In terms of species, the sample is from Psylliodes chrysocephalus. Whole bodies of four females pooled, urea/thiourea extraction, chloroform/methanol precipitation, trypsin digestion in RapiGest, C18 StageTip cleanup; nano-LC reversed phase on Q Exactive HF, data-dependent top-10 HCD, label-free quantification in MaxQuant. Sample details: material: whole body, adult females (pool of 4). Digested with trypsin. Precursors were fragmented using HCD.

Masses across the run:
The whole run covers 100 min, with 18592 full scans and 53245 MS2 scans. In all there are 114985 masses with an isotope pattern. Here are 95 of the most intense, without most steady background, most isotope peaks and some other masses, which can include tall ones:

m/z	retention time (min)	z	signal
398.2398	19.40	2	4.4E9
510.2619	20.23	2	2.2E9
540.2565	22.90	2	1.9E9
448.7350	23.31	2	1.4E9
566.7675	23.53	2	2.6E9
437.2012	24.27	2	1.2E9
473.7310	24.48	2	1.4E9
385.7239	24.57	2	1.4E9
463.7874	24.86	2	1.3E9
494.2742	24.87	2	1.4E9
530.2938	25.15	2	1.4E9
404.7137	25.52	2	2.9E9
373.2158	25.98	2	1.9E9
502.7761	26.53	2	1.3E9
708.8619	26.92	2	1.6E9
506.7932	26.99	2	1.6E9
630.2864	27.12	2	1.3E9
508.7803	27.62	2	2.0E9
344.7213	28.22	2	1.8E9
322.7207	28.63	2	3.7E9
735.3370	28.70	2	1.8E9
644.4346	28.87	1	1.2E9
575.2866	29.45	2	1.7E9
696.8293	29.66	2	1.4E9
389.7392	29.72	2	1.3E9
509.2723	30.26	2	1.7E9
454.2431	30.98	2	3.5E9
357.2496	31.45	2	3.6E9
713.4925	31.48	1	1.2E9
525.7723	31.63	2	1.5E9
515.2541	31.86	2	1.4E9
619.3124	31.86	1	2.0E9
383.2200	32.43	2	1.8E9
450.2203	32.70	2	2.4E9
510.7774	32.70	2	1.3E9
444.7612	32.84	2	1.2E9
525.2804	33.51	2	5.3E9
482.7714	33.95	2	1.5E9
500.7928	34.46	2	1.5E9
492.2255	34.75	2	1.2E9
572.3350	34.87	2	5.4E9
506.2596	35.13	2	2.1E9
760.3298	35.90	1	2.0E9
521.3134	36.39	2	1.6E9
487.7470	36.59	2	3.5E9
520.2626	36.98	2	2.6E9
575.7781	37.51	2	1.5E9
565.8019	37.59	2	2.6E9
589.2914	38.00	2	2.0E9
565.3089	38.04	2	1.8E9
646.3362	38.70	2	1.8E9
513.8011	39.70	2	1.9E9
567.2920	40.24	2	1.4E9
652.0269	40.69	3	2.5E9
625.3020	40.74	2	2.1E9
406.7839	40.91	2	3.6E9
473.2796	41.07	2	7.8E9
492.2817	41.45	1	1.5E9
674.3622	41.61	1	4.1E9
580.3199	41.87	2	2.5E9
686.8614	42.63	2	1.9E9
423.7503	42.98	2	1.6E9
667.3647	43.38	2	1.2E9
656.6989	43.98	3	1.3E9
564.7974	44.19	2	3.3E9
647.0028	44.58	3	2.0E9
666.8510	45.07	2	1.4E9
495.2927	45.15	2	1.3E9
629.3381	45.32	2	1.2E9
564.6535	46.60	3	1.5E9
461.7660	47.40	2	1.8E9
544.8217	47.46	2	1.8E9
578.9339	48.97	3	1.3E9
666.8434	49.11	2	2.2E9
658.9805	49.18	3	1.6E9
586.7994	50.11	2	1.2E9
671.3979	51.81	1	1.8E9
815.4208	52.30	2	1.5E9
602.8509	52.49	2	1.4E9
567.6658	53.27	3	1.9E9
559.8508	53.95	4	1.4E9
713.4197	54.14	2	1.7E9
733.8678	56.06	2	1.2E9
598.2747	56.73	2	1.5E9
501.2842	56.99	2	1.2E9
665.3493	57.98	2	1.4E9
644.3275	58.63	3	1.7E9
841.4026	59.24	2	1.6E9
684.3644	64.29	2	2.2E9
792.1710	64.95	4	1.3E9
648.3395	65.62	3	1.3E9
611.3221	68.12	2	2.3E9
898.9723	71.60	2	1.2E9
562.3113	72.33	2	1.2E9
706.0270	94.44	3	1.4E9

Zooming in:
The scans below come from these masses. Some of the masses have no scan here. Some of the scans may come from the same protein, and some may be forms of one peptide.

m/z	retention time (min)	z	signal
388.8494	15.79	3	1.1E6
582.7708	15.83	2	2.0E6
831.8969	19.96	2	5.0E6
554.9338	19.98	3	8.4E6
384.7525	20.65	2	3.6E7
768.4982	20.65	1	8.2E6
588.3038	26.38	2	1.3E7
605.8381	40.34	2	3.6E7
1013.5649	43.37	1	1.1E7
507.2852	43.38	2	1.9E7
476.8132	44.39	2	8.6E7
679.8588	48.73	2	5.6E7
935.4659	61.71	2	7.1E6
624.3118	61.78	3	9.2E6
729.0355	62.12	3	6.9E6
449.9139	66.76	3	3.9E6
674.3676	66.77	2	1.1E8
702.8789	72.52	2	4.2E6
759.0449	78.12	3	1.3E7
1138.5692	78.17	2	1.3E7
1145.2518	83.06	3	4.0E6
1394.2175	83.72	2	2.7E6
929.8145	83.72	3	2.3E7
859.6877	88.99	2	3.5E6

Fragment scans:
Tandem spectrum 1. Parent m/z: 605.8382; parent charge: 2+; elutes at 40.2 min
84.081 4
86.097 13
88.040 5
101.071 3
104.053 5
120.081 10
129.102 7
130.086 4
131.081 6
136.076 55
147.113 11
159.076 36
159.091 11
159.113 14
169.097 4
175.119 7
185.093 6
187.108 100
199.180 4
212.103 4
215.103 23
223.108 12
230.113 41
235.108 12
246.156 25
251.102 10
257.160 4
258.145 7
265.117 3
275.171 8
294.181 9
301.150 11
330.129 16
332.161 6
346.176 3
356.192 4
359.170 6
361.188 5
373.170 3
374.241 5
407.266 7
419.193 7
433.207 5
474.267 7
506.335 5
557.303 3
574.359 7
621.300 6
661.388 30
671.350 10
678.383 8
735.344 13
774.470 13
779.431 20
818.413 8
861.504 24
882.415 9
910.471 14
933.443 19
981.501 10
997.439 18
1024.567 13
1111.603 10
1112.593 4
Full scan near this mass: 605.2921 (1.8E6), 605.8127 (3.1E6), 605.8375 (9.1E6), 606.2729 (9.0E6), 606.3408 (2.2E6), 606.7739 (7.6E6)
Putative peptide: VSYSISSLVQK (confidence 99%)
Peak identities:
mz,ion
84.081,imm K-NH3
86.097,imm L/I
101.071,imm Q
129.102,y1-H2O+
130.086,y1-NH3+
136.076,imm Y
147.113,y1+
159.113,a2+
169.097,b2-H2O+
187.108,b2+
223.108,internal SY-CO
251.102,internal SY
257.160,y2-H2O+
258.145,y2-NH3+
275.171,y2+
332.161,b3-H2O+
374.241,y3+
419.193,b4-H2O+
574.359,y5+
661.388,y6+
774.470,y7+
861.504,y8+
1024.567,y9+
1111.603,y10+

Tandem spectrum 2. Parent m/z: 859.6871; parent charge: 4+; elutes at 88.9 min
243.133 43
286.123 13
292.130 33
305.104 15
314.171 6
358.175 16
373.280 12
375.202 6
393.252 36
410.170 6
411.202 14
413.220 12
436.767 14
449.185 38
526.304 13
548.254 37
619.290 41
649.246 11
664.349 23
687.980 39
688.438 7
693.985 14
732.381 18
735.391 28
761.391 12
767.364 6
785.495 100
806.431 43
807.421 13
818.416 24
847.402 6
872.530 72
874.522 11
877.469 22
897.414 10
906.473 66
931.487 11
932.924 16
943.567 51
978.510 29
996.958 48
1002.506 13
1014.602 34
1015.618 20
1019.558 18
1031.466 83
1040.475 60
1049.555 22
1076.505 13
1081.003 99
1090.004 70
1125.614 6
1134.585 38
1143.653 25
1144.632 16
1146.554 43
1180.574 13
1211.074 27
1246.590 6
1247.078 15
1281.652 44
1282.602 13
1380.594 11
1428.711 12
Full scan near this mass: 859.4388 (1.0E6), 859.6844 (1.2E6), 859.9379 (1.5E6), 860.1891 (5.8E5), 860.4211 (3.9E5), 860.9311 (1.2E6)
Putative peptide: NSN[+0.9840]SLIHWTLDSAEHSAQSVLEAASPAMILLK picked at isotope +1 (confidence 65%); else N[+0.9840]SNSLIHWTLDSAEHSAQSVLEAASPAMILLK picked at isotope +1 (confidence 20%)
Peak identities (top candidate):
mz,ion
243.133,internal LE
314.171,internal LEA
373.280,y3+
393.252,y7++
413.220,internal PAMI
436.767,y8++
526.304,internal PAMIL
688.438,y6+
693.985,b19+++
767.364,b7+
785.495,y7+
872.530,y8+
897.414,b16++
932.924,b17++
943.567,y9+
996.958,b18++
1014.602,y10+
1031.466,b19-H2O++
1040.475,b19++
1081.003,b20-H2O++
1090.004,b20++
1134.585,y22++
1143.653,y11+
1146.554,b21++
1211.074,b22++
1246.590,b23++
1282.602,b11+

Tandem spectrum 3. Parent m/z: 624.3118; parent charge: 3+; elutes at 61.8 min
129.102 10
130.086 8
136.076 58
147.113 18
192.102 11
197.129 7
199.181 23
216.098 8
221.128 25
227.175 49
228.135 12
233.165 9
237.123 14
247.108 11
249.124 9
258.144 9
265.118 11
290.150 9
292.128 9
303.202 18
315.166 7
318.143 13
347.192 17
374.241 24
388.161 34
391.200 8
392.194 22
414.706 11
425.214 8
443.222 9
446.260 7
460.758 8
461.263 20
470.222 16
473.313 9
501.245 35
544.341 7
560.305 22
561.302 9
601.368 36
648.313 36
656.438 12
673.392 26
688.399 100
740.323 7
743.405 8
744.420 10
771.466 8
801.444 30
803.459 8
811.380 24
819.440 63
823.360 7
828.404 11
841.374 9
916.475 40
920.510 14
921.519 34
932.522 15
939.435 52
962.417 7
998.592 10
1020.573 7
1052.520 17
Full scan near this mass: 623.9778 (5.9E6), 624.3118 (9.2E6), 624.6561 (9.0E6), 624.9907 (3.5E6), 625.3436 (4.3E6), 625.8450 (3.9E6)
Putative peptide: YTAFAADTLDGALNVAEK picked at isotope +1 (confidence 99%)
Peak identities:
mz,ion
129.102,y1-H2O+
130.086,y1-NH3+
136.076,imm Y
147.113,y1+
237.123,a2+
247.108,b2-H2O+
258.144,y2-H2O+
265.118,b2+
290.150,internal AFA
318.143,b3-H2O+
347.192,y3+
391.200,internal TAFA
446.260,y4+
560.305,y5+
673.392,y6+
740.323,b7+
744.420,y7+
801.444,y8+
823.360,b8-H2O+
841.374,b8+
916.475,y9+

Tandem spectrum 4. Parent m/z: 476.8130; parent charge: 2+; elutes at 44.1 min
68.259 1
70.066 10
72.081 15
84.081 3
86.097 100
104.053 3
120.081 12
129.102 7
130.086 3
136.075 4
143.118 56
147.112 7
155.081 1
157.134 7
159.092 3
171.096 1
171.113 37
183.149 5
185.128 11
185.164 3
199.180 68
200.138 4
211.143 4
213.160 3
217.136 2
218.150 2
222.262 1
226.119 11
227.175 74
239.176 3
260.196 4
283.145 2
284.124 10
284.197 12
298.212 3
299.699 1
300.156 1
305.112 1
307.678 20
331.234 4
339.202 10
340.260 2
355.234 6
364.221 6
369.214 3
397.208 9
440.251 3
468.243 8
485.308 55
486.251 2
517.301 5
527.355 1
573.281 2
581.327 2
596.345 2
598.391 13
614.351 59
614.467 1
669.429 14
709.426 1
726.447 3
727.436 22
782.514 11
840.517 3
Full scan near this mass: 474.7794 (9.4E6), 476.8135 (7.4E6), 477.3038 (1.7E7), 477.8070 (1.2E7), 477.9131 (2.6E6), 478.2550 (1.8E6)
Putative peptide: AVLAIPQIK (confidence 99%)
Peak identities:
mz,ion
70.066,imm P
72.081,imm V
84.081,imm K-NH3
86.097,imm L/I
129.102,y1-H2O+
130.086,y1-NH3+
143.118,a2+
147.112,y1+
157.134,internal LA-CO
171.113,b2+
183.149,internal IP-CO
185.128,internal LA
185.164,internal VL-CO
211.143,internal IP
213.160,internal VL
226.119,internal PQ
260.196,y2+
284.197,b3+
298.212,internal LAI
299.699,y5++
339.202,internal IPQ
355.234,b4+
485.308,y4+
598.391,y5+
669.429,y6+
782.514,y7+

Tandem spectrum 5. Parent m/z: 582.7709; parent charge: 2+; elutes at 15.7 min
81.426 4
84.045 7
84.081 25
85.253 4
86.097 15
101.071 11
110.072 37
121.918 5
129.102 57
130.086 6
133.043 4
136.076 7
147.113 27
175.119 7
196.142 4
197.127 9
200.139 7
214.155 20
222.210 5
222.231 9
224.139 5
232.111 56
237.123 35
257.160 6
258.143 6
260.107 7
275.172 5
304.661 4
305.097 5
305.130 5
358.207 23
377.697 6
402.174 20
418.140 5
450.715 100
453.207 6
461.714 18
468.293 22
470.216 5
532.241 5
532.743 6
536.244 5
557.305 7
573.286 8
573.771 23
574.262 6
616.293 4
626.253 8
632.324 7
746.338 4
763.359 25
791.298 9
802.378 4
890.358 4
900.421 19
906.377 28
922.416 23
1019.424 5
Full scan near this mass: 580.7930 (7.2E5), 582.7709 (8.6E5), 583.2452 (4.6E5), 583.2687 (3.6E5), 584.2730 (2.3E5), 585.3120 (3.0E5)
Putative peptide: TYHMEEVQK (confidence 99%)
Peak identities:
mz,ion
84.045,imm E-H2O
84.081,imm K-NH3
101.071,imm Q
110.072,imm H
129.102,y1-H2O+
130.086,y1-NH3+
136.076,imm Y
147.113,y1+
237.123,a2+
257.160,y2-H2O+
258.143,y2-NH3+
275.172,y2+
402.174,b3+
450.715,y7++
532.241,y8++
532.743,y8++ iso1
573.771,p-H2O++
574.262,p-NH3++
632.324,y5+
746.338,y6-NH3+
763.359,y6+
791.298,b6+
890.358,b7+
900.421,y7+

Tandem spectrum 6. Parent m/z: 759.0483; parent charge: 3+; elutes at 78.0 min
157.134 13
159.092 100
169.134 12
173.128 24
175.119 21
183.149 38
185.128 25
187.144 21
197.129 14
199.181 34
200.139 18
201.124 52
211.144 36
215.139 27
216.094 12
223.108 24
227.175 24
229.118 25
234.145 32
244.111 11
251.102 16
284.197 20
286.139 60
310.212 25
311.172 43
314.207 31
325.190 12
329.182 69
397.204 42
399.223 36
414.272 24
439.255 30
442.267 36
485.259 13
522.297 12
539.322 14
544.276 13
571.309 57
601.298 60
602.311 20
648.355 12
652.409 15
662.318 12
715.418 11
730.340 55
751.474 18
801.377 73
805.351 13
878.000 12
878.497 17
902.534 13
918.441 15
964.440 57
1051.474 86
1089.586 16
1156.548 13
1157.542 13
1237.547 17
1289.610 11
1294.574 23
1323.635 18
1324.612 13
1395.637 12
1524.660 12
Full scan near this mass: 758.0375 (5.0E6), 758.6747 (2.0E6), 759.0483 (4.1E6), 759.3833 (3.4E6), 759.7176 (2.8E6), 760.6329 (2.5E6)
Putative peptide: ITNLPIVETGWSYAEGFYSK (confidence 99%)
Peak identities:
mz,ion
159.092,imm W
183.149,internal LP-CO
187.144,a2+
197.129,b2-H2O+
201.124,internal VE-CO
211.144,internal LP
215.139,b2+
223.108,internal SY-CO
229.118,internal VE
234.145,y2+
251.102,internal SY
310.212,internal PIV
311.172,b3-H2O+
329.182,b3+
397.204,y3+
414.272,a4+
439.255,internal PIVE
442.267,b4+
522.297,b5-NH3+
539.322,b5+
544.276,y4+
601.298,y5+
652.409,b6+
730.340,y6+
751.474,b7+
801.377,y7+
964.440,y8+
1051.474,y9+
1237.547,y10+
1294.574,y11+
1395.637,y12+
1524.660,y13+

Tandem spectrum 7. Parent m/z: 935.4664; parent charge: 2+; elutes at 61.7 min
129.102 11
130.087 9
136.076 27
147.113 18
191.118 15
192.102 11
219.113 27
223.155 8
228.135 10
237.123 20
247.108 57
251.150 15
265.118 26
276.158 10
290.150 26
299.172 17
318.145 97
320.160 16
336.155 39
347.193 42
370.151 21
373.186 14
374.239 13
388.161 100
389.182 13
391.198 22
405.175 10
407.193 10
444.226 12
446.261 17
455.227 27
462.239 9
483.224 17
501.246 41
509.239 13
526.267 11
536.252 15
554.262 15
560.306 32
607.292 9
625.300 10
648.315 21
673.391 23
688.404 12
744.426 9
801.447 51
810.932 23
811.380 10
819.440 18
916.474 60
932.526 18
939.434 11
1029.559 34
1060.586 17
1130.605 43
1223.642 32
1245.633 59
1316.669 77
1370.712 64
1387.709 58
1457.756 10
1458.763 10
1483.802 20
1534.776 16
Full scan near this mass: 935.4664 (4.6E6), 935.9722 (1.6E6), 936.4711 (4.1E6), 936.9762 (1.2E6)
Putative peptide: YTAFAADTLDGALNVAEK (confidence 99%)
Peak identities:
mz,ion
129.102,y1-H2O+
130.087,y1-NH3+
136.076,imm Y
147.113,y1+
191.118,internal AF-CO
219.113,internal AF
228.135,internal LN
237.123,a2+
247.108,b2-H2O+
265.118,b2+
276.158,y2+
290.150,internal AFA
299.172,internal ALN
318.145,b3-H2O+
320.160,internal TAF
336.155,b3+
347.193,y3+
391.198,internal TAFA
405.175,internal FAAD
446.261,y4+
455.227,a4+
483.224,b4+
526.267,a5+
536.252,b5-H2O+
554.262,b5+
560.306,y5+
607.292,b6-H2O+
625.300,b6+
673.391,y6+
744.426,y7+
801.447,y8+
916.474,y9+
1029.559,y10+
1130.605,y11+
1245.633,y12+
1316.669,y13+
1387.709,y14+
1534.776,y15+

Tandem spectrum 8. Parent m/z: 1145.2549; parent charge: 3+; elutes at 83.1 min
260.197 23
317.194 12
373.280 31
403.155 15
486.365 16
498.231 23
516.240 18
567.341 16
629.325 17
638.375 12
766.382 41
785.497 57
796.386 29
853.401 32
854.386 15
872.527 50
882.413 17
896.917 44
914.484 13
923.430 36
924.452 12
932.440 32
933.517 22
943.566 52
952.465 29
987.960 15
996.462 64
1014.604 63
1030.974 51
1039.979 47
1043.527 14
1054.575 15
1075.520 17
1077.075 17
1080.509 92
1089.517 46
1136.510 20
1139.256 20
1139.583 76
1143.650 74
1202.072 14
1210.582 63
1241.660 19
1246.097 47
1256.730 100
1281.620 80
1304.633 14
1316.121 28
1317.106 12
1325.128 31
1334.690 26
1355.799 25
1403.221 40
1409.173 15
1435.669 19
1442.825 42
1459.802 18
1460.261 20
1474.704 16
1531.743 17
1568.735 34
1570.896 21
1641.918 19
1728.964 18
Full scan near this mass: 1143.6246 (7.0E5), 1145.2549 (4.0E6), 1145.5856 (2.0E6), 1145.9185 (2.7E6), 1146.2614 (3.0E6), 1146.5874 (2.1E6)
Putative peptide: NSNSLIHWTLDSAEHSAQSVLEAASPAMILLK (confidence 99%)
Peak identities:
mz,ion
260.197,y2+
373.280,y3+
403.155,b4+
486.365,y4+
498.231,b5-H2O+
516.240,b5+
629.325,b6+
766.382,b7+
785.497,y7+
853.401,b15++
872.527,y8+
896.917,b16++
923.430,b17-H2O++
932.440,b17++
933.517,y18++
943.566,y9+
952.465,b8+
987.960,b18-NH3++
996.462,b18++
1014.604,y10+
1030.974,b19-H2O++
1039.979,b19++
1077.075,y21++
1080.509,b20-H2O++
1089.517,b20++
1139.256,p-H2O+++
1139.583,p-NH3+++
1143.650,y11+
1202.072,b22-NH3++
1210.582,b22++
1241.660,y24++
1246.097,b23++
1256.730,y12+
1281.620,b11+
1316.121,b25-H2O++
1325.128,b25++
1334.690,y25++
1355.799,y13+
1403.221,y26++
1409.173,b27++
1442.825,y14+
1474.704,b28++
1568.735,b14+
1570.896,y15+
1641.918,y16+
1728.964,y17+

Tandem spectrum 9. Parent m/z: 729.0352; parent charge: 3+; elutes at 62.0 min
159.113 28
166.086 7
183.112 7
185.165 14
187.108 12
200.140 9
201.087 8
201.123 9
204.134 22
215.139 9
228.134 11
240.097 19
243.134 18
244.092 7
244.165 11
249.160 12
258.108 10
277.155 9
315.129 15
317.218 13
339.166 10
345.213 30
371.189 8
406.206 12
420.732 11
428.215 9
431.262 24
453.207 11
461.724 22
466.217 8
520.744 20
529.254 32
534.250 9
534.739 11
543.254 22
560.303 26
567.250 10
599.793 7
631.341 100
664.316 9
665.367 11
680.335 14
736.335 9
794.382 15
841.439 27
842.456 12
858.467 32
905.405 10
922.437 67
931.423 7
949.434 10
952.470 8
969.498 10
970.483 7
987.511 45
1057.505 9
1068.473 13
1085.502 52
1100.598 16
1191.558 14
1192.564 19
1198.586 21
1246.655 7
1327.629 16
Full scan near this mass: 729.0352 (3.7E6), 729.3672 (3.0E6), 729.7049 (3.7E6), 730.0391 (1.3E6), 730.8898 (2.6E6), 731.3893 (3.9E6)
Putative peptide: SVNEHLNQYLEQVAENLGK (confidence 99%)
Peak identities:
mz,ion
159.113,y3++
187.108,b2+
200.140,internal LN-CO
201.087,internal AE
204.134,y2+
215.139,internal LE-CO
228.134,internal LN
240.097,internal EQ-H2O
243.134,internal LE
244.092,internal NE
249.160,internal YL-CO
258.108,internal EQ
277.155,internal YL
315.129,internal AEN
317.218,y3+
420.732,y8-H2O++
428.215,internal EQVA
431.262,y4+
453.207,b8-NH3++
461.724,b8++
534.250,b9-H2O++
534.739,b9-NH3++
543.254,b9++
560.303,y5+
567.250,b5+
599.793,b10++
631.341,y6+
664.316,b11++
680.335,b6+
794.382,b7+
841.439,y8-NH3+
858.467,y8+
905.405,b8-NH3+
922.437,b8+
969.498,y9-H2O+
970.483,y9-NH3+
987.511,y9+
1057.505,a9+
1068.473,b9-NH3+
1085.502,b9+
1100.598,y10+
1198.586,b10+
1327.629,b11+

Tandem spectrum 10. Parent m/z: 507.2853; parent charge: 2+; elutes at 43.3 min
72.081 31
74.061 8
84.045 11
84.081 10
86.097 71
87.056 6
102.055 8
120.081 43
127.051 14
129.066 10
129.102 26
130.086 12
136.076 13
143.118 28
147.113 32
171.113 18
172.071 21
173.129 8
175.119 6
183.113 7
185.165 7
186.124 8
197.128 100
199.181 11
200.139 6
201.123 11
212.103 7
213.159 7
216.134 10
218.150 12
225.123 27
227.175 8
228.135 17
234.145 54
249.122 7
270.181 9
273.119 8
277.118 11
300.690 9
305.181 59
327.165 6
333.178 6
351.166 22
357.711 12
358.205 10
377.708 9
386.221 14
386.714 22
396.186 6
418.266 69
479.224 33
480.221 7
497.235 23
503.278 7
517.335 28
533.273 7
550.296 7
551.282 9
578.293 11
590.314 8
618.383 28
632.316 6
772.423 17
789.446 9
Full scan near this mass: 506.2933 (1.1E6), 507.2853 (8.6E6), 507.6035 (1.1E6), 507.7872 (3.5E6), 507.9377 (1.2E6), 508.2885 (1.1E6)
Putative peptide: [-17.0265]-QIGNTVLASK (confidence 99%)
Peak identities:
mz,ion
72.081,imm V
74.061,imm T
84.045,a1+
84.081,imm K-NH3
86.097,imm L/I
87.056,imm N
129.102,y1-H2O+
130.086,y1-NH3+
143.118,internal IG-CO
147.113,y1+
171.113,internal IG
172.071,internal GN
173.129,internal TV-CO
183.113,internal TV-H2O
185.165,internal VL-CO
197.128,a2+
201.123,internal TV
213.159,internal VL
216.134,y2-H2O+
225.123,b2+
234.145,y2+
273.119,internal GNT
300.690,y6-H2O++
305.181,y3+
357.711,y7-H2O++
358.205,y7-NH3++
386.221,y8-H2O++
386.714,y8-NH3++
396.186,b4+
418.266,y4+
479.224,b5-H2O+
497.235,b5+
517.335,y5+
578.293,b6-H2O+
618.383,y6+
772.423,y8-NH3+
789.446,y8+

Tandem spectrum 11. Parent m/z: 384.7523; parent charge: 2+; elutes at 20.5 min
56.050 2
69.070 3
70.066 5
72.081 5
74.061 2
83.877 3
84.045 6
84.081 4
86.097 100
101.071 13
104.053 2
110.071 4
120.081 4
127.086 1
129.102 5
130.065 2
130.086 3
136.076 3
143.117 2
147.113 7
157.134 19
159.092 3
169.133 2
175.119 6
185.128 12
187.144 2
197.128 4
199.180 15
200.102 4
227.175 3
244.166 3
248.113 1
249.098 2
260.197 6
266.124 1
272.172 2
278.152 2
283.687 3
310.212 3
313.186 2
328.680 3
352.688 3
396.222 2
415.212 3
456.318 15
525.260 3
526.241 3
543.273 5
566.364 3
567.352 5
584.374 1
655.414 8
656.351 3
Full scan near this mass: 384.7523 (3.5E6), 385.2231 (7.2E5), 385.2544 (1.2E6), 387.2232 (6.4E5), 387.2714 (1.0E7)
Putative peptide: IAQPVLK (confidence 95%)
Peak identities:
mz,ion
70.066,imm P
72.081,imm V
84.045,imm Q-NH3
84.081,imm K-NH3
86.097,imm L/I
101.071,imm Q
129.102,y1-H2O+
130.086,y1-NH3+
147.113,y1+
157.134,a2+
169.133,internal PV-CO
185.128,b2+
197.128,internal PV
200.102,internal AQ
260.197,y2+
310.212,internal PVL
313.186,b3+
396.222,internal AQPV
456.318,y4+
567.352,y5-NH3+
584.374,y5+
655.414,y6+

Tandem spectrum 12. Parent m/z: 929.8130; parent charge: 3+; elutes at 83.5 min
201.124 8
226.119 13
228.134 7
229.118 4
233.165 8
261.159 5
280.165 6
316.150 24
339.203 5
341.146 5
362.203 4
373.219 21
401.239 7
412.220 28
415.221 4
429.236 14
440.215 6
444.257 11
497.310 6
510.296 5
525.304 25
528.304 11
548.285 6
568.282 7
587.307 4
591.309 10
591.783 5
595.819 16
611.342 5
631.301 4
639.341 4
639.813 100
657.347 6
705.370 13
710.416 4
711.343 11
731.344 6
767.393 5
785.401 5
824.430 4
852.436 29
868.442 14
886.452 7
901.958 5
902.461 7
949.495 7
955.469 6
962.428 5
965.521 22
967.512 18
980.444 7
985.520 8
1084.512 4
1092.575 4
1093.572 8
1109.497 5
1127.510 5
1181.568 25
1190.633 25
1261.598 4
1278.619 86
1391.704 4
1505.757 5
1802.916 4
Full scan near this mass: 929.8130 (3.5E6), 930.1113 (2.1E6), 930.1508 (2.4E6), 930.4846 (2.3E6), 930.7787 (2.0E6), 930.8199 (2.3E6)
Putative peptide: SLDIVEQTVPSINLPPEMIYWNTK (confidence 99%)
Peak identities:
mz,ion
201.124,b2+
228.134,internal IN
229.118,internal LD
316.150,b3+
362.203,y3+
401.239,a4+
412.220,internal PSIN
429.236,b4+
510.296,b5-H2O+
525.304,internal PSINL
528.304,b5+
548.285,y4+
568.282,internal PPEMI
631.301,y10-NH3++
639.341,b6-H2O+
639.813,y10++
657.347,b6+
711.343,y5+
731.344,internal PPEMIY
767.393,b7-H2O+
785.401,b7+
824.430,y6+
868.442,b8-H2O+
886.452,b8+
901.958,y15++
902.461,y15++ iso1
955.469,y7+
967.512,b9-H2O+
985.520,b9+
1084.512,y8+
1181.568,y9+
1261.598,y10-NH3+
1278.619,y10+
1391.704,y11+
1505.757,y12+
1802.916,y15+

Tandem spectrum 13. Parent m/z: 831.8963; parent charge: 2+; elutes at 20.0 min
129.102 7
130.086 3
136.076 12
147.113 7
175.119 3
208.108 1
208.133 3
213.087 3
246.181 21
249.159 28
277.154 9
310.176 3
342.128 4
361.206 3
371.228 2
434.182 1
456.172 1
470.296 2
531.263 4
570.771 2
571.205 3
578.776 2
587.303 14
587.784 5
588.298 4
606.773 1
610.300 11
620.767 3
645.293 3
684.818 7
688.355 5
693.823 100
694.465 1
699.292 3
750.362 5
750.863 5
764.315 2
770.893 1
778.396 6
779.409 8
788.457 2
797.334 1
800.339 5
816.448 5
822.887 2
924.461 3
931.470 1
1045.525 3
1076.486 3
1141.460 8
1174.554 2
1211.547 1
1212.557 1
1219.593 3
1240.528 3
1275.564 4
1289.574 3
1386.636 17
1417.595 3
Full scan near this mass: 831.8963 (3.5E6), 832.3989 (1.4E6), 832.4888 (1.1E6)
Putative peptide: YLPDENDKTPEDVK (confidence 99%)
Peak identities:
mz,ion
129.102,y1-H2O+
130.086,y1-NH3+
136.076,imm Y
147.113,y1+
213.087,internal PD
246.181,y2+
249.159,a2+
277.154,b2+
342.128,internal PDE
361.206,y3+
456.172,internal PDEN
578.776,y10-H2O++
587.303,y5+
587.784,y10++
645.293,y11++
684.818,y12-H2O++
688.355,y6+
693.823,y12++
699.292,internal PDENDK
750.362,y13++
750.863,y13++ iso1
816.448,y7+
822.887,p-H2O++
931.470,y8+
1045.525,y9+
1076.486,b9+
1174.554,y10+
1289.574,y11+
1386.636,y12+
1417.595,b12+

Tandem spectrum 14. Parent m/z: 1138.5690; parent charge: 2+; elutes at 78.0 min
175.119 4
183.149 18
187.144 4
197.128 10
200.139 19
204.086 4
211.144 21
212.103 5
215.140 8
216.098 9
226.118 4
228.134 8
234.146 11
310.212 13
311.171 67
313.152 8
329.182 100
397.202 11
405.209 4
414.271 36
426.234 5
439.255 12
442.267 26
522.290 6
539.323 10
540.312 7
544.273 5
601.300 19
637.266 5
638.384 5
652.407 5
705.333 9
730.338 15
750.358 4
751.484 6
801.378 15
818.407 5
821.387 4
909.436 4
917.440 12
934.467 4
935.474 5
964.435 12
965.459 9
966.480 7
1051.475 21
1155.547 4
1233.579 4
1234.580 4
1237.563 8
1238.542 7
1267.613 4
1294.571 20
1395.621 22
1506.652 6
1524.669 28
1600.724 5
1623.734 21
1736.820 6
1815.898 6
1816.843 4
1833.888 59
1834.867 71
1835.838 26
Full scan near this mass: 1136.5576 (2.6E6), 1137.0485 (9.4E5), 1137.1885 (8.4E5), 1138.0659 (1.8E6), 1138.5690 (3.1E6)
Putative peptide: ITNLPIVETGWSYAEGFYSK picked at isotope +1 (confidence 99%)
Peak identities:
mz,ion
183.149,internal LP-CO
187.144,a2+
197.128,b2-H2O+
200.139,internal NL-CO
211.144,internal LP
215.140,b2+
216.098,internal TN
228.134,internal NL
234.146,y2+
310.212,internal PIV
311.171,b3-H2O+
329.182,b3+
397.202,y3+
414.271,a4+
426.234,internal TNLP
439.255,internal PIVE
442.267,b4+
522.290,b5-NH3+
539.323,b5+
544.273,y4+
601.300,y5+
652.407,b6+
730.338,y6+
751.484,b7+
801.378,y7+
917.440,y16++
964.435,y8+
965.459,y17-NH3++
1051.475,y9+
1237.563,y10+
1294.571,y11+
1395.621,y12+
1506.652,y13-H2O+
1524.669,y13+
1623.734,y14+
1736.820,y15+
1816.843,y16-NH3+
1833.888,y16+

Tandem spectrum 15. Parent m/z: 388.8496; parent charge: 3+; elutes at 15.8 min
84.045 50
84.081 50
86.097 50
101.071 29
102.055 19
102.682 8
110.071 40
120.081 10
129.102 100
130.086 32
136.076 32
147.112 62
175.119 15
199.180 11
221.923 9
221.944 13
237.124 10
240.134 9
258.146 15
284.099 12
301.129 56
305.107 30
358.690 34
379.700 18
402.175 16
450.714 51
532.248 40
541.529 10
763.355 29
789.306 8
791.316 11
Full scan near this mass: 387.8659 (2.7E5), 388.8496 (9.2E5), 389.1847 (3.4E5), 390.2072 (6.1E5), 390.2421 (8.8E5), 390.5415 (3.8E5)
Same neutral mass as scan 5, in a different charge state and at about the same time. The peaks in common include scan 5's b3+, y1+, y6+, y7++ and y8++.
Putative peptide: TYHMEEVQK (confidence 99%)
Peak identities:
mz,ion
84.045,imm E-H2O
84.081,imm K-NH3
101.071,imm Q
102.055,imm E
110.071,imm H
129.102,y1-H2O+
130.086,y1-NH3+
136.076,imm Y
147.112,y1+
237.124,a2+
258.146,y2-NH3+
402.175,b3+
450.714,y7++
532.248,y8++
763.355,y6+

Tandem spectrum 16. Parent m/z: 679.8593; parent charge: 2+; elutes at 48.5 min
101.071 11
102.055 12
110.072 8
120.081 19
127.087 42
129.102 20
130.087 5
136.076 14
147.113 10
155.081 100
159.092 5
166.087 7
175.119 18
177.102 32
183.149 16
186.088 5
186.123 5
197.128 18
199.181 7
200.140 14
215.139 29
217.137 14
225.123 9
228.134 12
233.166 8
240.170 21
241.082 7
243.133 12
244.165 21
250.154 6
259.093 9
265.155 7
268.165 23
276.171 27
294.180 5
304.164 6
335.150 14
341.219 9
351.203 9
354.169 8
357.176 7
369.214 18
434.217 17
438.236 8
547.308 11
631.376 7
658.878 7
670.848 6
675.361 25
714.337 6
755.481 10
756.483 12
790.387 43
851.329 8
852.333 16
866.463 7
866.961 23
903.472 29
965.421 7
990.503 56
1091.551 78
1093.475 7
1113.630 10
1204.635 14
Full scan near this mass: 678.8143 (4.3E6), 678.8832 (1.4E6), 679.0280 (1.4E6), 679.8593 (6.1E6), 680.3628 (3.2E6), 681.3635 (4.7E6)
Putative peptide: GPITSIDQIVC[+57.0215]R (confidence 99%)
Peak identities:
mz,ion
101.071,imm Q
127.087,a2+
155.081,b2+
175.119,y1+
197.128,internal IT-H2O
215.139,internal IT
240.170,a3+
250.154,b3-H2O+
268.165,b3+
335.150,y2+
341.219,a4+
351.203,b4-H2O+
357.176,internal IDQ
369.214,b4+
434.217,y3+
438.236,b5-H2O+
670.848,p-H2O++
675.361,y5+
790.387,y6+
903.472,y7+
990.503,y8+
1091.551,y9+
1204.635,y10+

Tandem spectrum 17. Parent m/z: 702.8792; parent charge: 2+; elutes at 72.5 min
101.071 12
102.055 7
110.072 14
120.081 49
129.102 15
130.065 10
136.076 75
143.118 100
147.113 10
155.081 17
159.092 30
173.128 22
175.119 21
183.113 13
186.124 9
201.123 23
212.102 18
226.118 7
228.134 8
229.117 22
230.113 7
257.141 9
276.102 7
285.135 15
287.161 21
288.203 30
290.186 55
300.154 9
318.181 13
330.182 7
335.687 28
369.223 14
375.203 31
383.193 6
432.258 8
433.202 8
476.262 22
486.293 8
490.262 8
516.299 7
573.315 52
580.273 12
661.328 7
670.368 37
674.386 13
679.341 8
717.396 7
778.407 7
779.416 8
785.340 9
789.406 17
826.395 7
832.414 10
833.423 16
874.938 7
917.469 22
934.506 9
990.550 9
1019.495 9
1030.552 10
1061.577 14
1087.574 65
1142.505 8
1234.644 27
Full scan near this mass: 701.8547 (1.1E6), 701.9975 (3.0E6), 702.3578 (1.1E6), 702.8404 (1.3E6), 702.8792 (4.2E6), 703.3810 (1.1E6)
Putative peptide: [+57.0215]-IFGLQDLESVAR (confidence 75%)
Peak identities:
mz,ion
101.071,imm Q
102.055,imm E
120.081,imm F
143.118,a1+
175.119,y1+
290.186,a2+
318.181,b2+
375.203,b3+
432.258,y4+
674.386,y6+
789.406,y7+
917.469,y8+
1030.552,y9+
1087.574,y10+
1234.644,y11+

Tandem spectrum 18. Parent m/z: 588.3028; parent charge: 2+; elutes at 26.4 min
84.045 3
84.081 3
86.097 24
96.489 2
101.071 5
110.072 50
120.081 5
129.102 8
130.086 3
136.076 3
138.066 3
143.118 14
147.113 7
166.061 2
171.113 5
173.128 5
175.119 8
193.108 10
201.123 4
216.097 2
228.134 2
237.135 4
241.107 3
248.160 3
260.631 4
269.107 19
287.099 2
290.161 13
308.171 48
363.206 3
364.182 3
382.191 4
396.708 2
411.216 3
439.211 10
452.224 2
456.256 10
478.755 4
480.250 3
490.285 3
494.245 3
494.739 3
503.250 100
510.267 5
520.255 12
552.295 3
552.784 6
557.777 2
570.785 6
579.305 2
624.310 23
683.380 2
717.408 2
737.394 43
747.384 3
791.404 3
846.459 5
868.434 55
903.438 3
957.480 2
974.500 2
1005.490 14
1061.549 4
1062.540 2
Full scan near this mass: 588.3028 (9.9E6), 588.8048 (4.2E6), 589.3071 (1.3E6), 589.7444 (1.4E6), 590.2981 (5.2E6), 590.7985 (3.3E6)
Putative peptide: AVHMINFTSR (confidence 99%)
Peak identities:
mz,ion
86.097,imm L/I
110.072,imm H
120.081,imm F
143.118,a2+
171.113,b2+
175.119,y1+
228.134,internal IN
237.135,internal VH
269.107,internal HM
290.161,b3-H2O+
308.171,b3+
382.191,internal HMI
411.216,a4+
439.211,b4+
494.245,y8-H2O++
494.739,y8-NH3++
503.250,y8++
510.267,y4+
552.295,b5+
552.784,y9++
624.310,y5+
737.394,y6+
868.434,y7+
1005.490,y8+

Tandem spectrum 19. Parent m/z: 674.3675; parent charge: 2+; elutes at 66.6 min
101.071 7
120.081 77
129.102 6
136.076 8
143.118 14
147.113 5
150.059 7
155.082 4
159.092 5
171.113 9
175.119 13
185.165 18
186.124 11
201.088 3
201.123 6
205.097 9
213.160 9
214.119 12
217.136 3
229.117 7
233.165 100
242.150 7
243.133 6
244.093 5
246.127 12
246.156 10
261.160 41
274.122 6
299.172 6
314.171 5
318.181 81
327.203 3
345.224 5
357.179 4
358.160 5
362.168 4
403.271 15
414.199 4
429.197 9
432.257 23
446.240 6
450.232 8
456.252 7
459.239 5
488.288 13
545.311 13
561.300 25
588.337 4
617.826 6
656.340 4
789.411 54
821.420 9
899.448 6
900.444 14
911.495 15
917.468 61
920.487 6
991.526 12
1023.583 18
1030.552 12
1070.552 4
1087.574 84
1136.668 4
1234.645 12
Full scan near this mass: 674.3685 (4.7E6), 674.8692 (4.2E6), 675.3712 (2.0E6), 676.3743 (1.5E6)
Putative peptide: IFGLQDLESVAR (confidence 99%)
Peak identities:
mz,ion
101.071,imm Q
120.081,imm F
143.118,internal GL-CO
171.113,internal GL
175.119,y1+
201.123,internal DL-CO
205.097,internal FG
229.117,internal DL
233.165,a2+
242.150,internal LQ
243.133,internal LE
244.093,internal QD
246.156,y2+
261.160,b2+
299.172,internal GLQ
318.181,b3+
345.224,y3+
357.179,internal LQD
358.160,internal DLE
414.199,internal GLQD
432.257,y4+
446.240,internal FGLQ
450.232,y8-H2O++
459.239,y8++
561.300,y5+
617.826,y11++
656.340,b6-H2O+
789.411,y7+
899.448,b8-NH3+
900.444,y8-NH3+
917.468,y8+
1030.552,y9+
1070.552,y10-NH3+
1087.574,y10+
1234.645,y11+

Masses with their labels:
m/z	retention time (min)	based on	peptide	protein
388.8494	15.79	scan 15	TYHMEEVQK	Lipid storage droplets surface-binding protein 1 (A0A9P0D0J3)
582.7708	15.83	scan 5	TYHMEEVQK	Lipid storage droplets surface-binding protein 1 (A0A9P0D0J3)
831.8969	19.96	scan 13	YLPDENDKTPEDVK	Lipid storage droplets surface-binding protein 1 (A0A9P0D0J3)
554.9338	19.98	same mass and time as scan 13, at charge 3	YLPDENDKTPEDVK	Lipid storage droplets surface-binding protein 1 (A0A9P0D0J3)
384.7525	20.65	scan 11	IAQPVLK	Lipid storage droplets surface-binding protein 1 (A0A9P0D0J3)
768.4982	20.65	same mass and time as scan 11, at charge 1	IAQPVLK	Lipid storage droplets surface-binding protein 1 (A0A9P0D0J3)
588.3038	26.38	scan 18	AVHMINFTSR	Lipid storage droplets surface-binding protein 1 (A0A9P0D0J3)
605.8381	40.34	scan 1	VSYSISSLVQK	Lipid storage droplets surface-binding protein 1 (A0A9P0D0J3)
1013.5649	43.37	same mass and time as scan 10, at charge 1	[-17.0265]-QIGNTVLASK	Lipid storage droplets surface-binding protein 1 (A0A9P0D0J3)
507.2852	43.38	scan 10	[-17.0265]-QIGNTVLASK	Lipid storage droplets surface-binding protein 1 (A0A9P0D0J3)
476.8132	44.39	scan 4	AVLAIPQIK	Lipid storage droplets surface-binding protein 1 (A0A9P0D0J3)
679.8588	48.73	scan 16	GPITSIDQIVC[+57.0215]R	Lipid storage droplets surface-binding protein 1 (A0A9P0D0J3)
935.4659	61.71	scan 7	YTAFAADTLDGALNVAEK	Lipid storage droplets surface-binding protein 1 (A0A9P0D0J3)
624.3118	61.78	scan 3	YTAFAADTLDGALNVAEK picked at isotope +1	Lipid storage droplets surface-binding protein 1 (A0A9P0D0J3)
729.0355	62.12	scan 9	SVNEHLNQYLEQVAENLGK	Lipid storage droplets surface-binding protein 1 (A0A9P0D0J3)
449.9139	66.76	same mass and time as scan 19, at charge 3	IFGLQDLESVAR	Lipid storage droplets surface-binding protein 1 (A0A9P0D0J3)
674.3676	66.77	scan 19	IFGLQDLESVAR	Lipid storage droplets surface-binding protein 1 (A0A9P0D0J3)
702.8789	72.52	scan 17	[+57.0215]-IFGLQDLESVAR (uncertain)	Lipid storage droplets surface-binding protein 1 (A0A9P0D0J3), if the peptide is right
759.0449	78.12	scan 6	ITNLPIVETGWSYAEGFYSK	Lipid storage droplets surface-binding protein 1 (A0A9P0D0J3)
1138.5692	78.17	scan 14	ITNLPIVETGWSYAEGFYSK picked at isotope +1	Lipid storage droplets surface-binding protein 1 (A0A9P0D0J3)
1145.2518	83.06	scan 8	NSNSLIHWTLDSAEHSAQSVLEAASPAMILLK	Lipid storage droplets surface-binding protein 1 (A0A9P0D0J3)
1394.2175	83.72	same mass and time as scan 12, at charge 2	SLDIVEQTVPSINLPPEMIYWNTK	Lipid storage droplets surface-binding protein 1 (A0A9P0D0J3)
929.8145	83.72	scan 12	SLDIVEQTVPSINLPPEMIYWNTK	Lipid storage droplets surface-binding protein 1 (A0A9P0D0J3)
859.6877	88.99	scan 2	NSN[+0.9840]SLIHWTLDSAEHSAQSVLEAASPAMILLK picked at isotope +1 (uncertain)	Lipid storage droplets surface-binding protein 1 (A0A9P0D0J3)

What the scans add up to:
- Scans 1, 2, 3, 4, 5, 6, 7, 8, 9, 10, 11, 12, 13, 14, 15, 16, 18 and 19: 14 peptides of Lipid storage droplets surface-binding protein 1 (PSYICH_LOCUS9764, A0A9P0D0J3). These scans cover residues 54-85, 88-155, 165-171, 178-205, 210-223, 328-337, 346-356, 367-375, 394-412 and 419-427 of its 451 residues. Scan 17 may belong here too.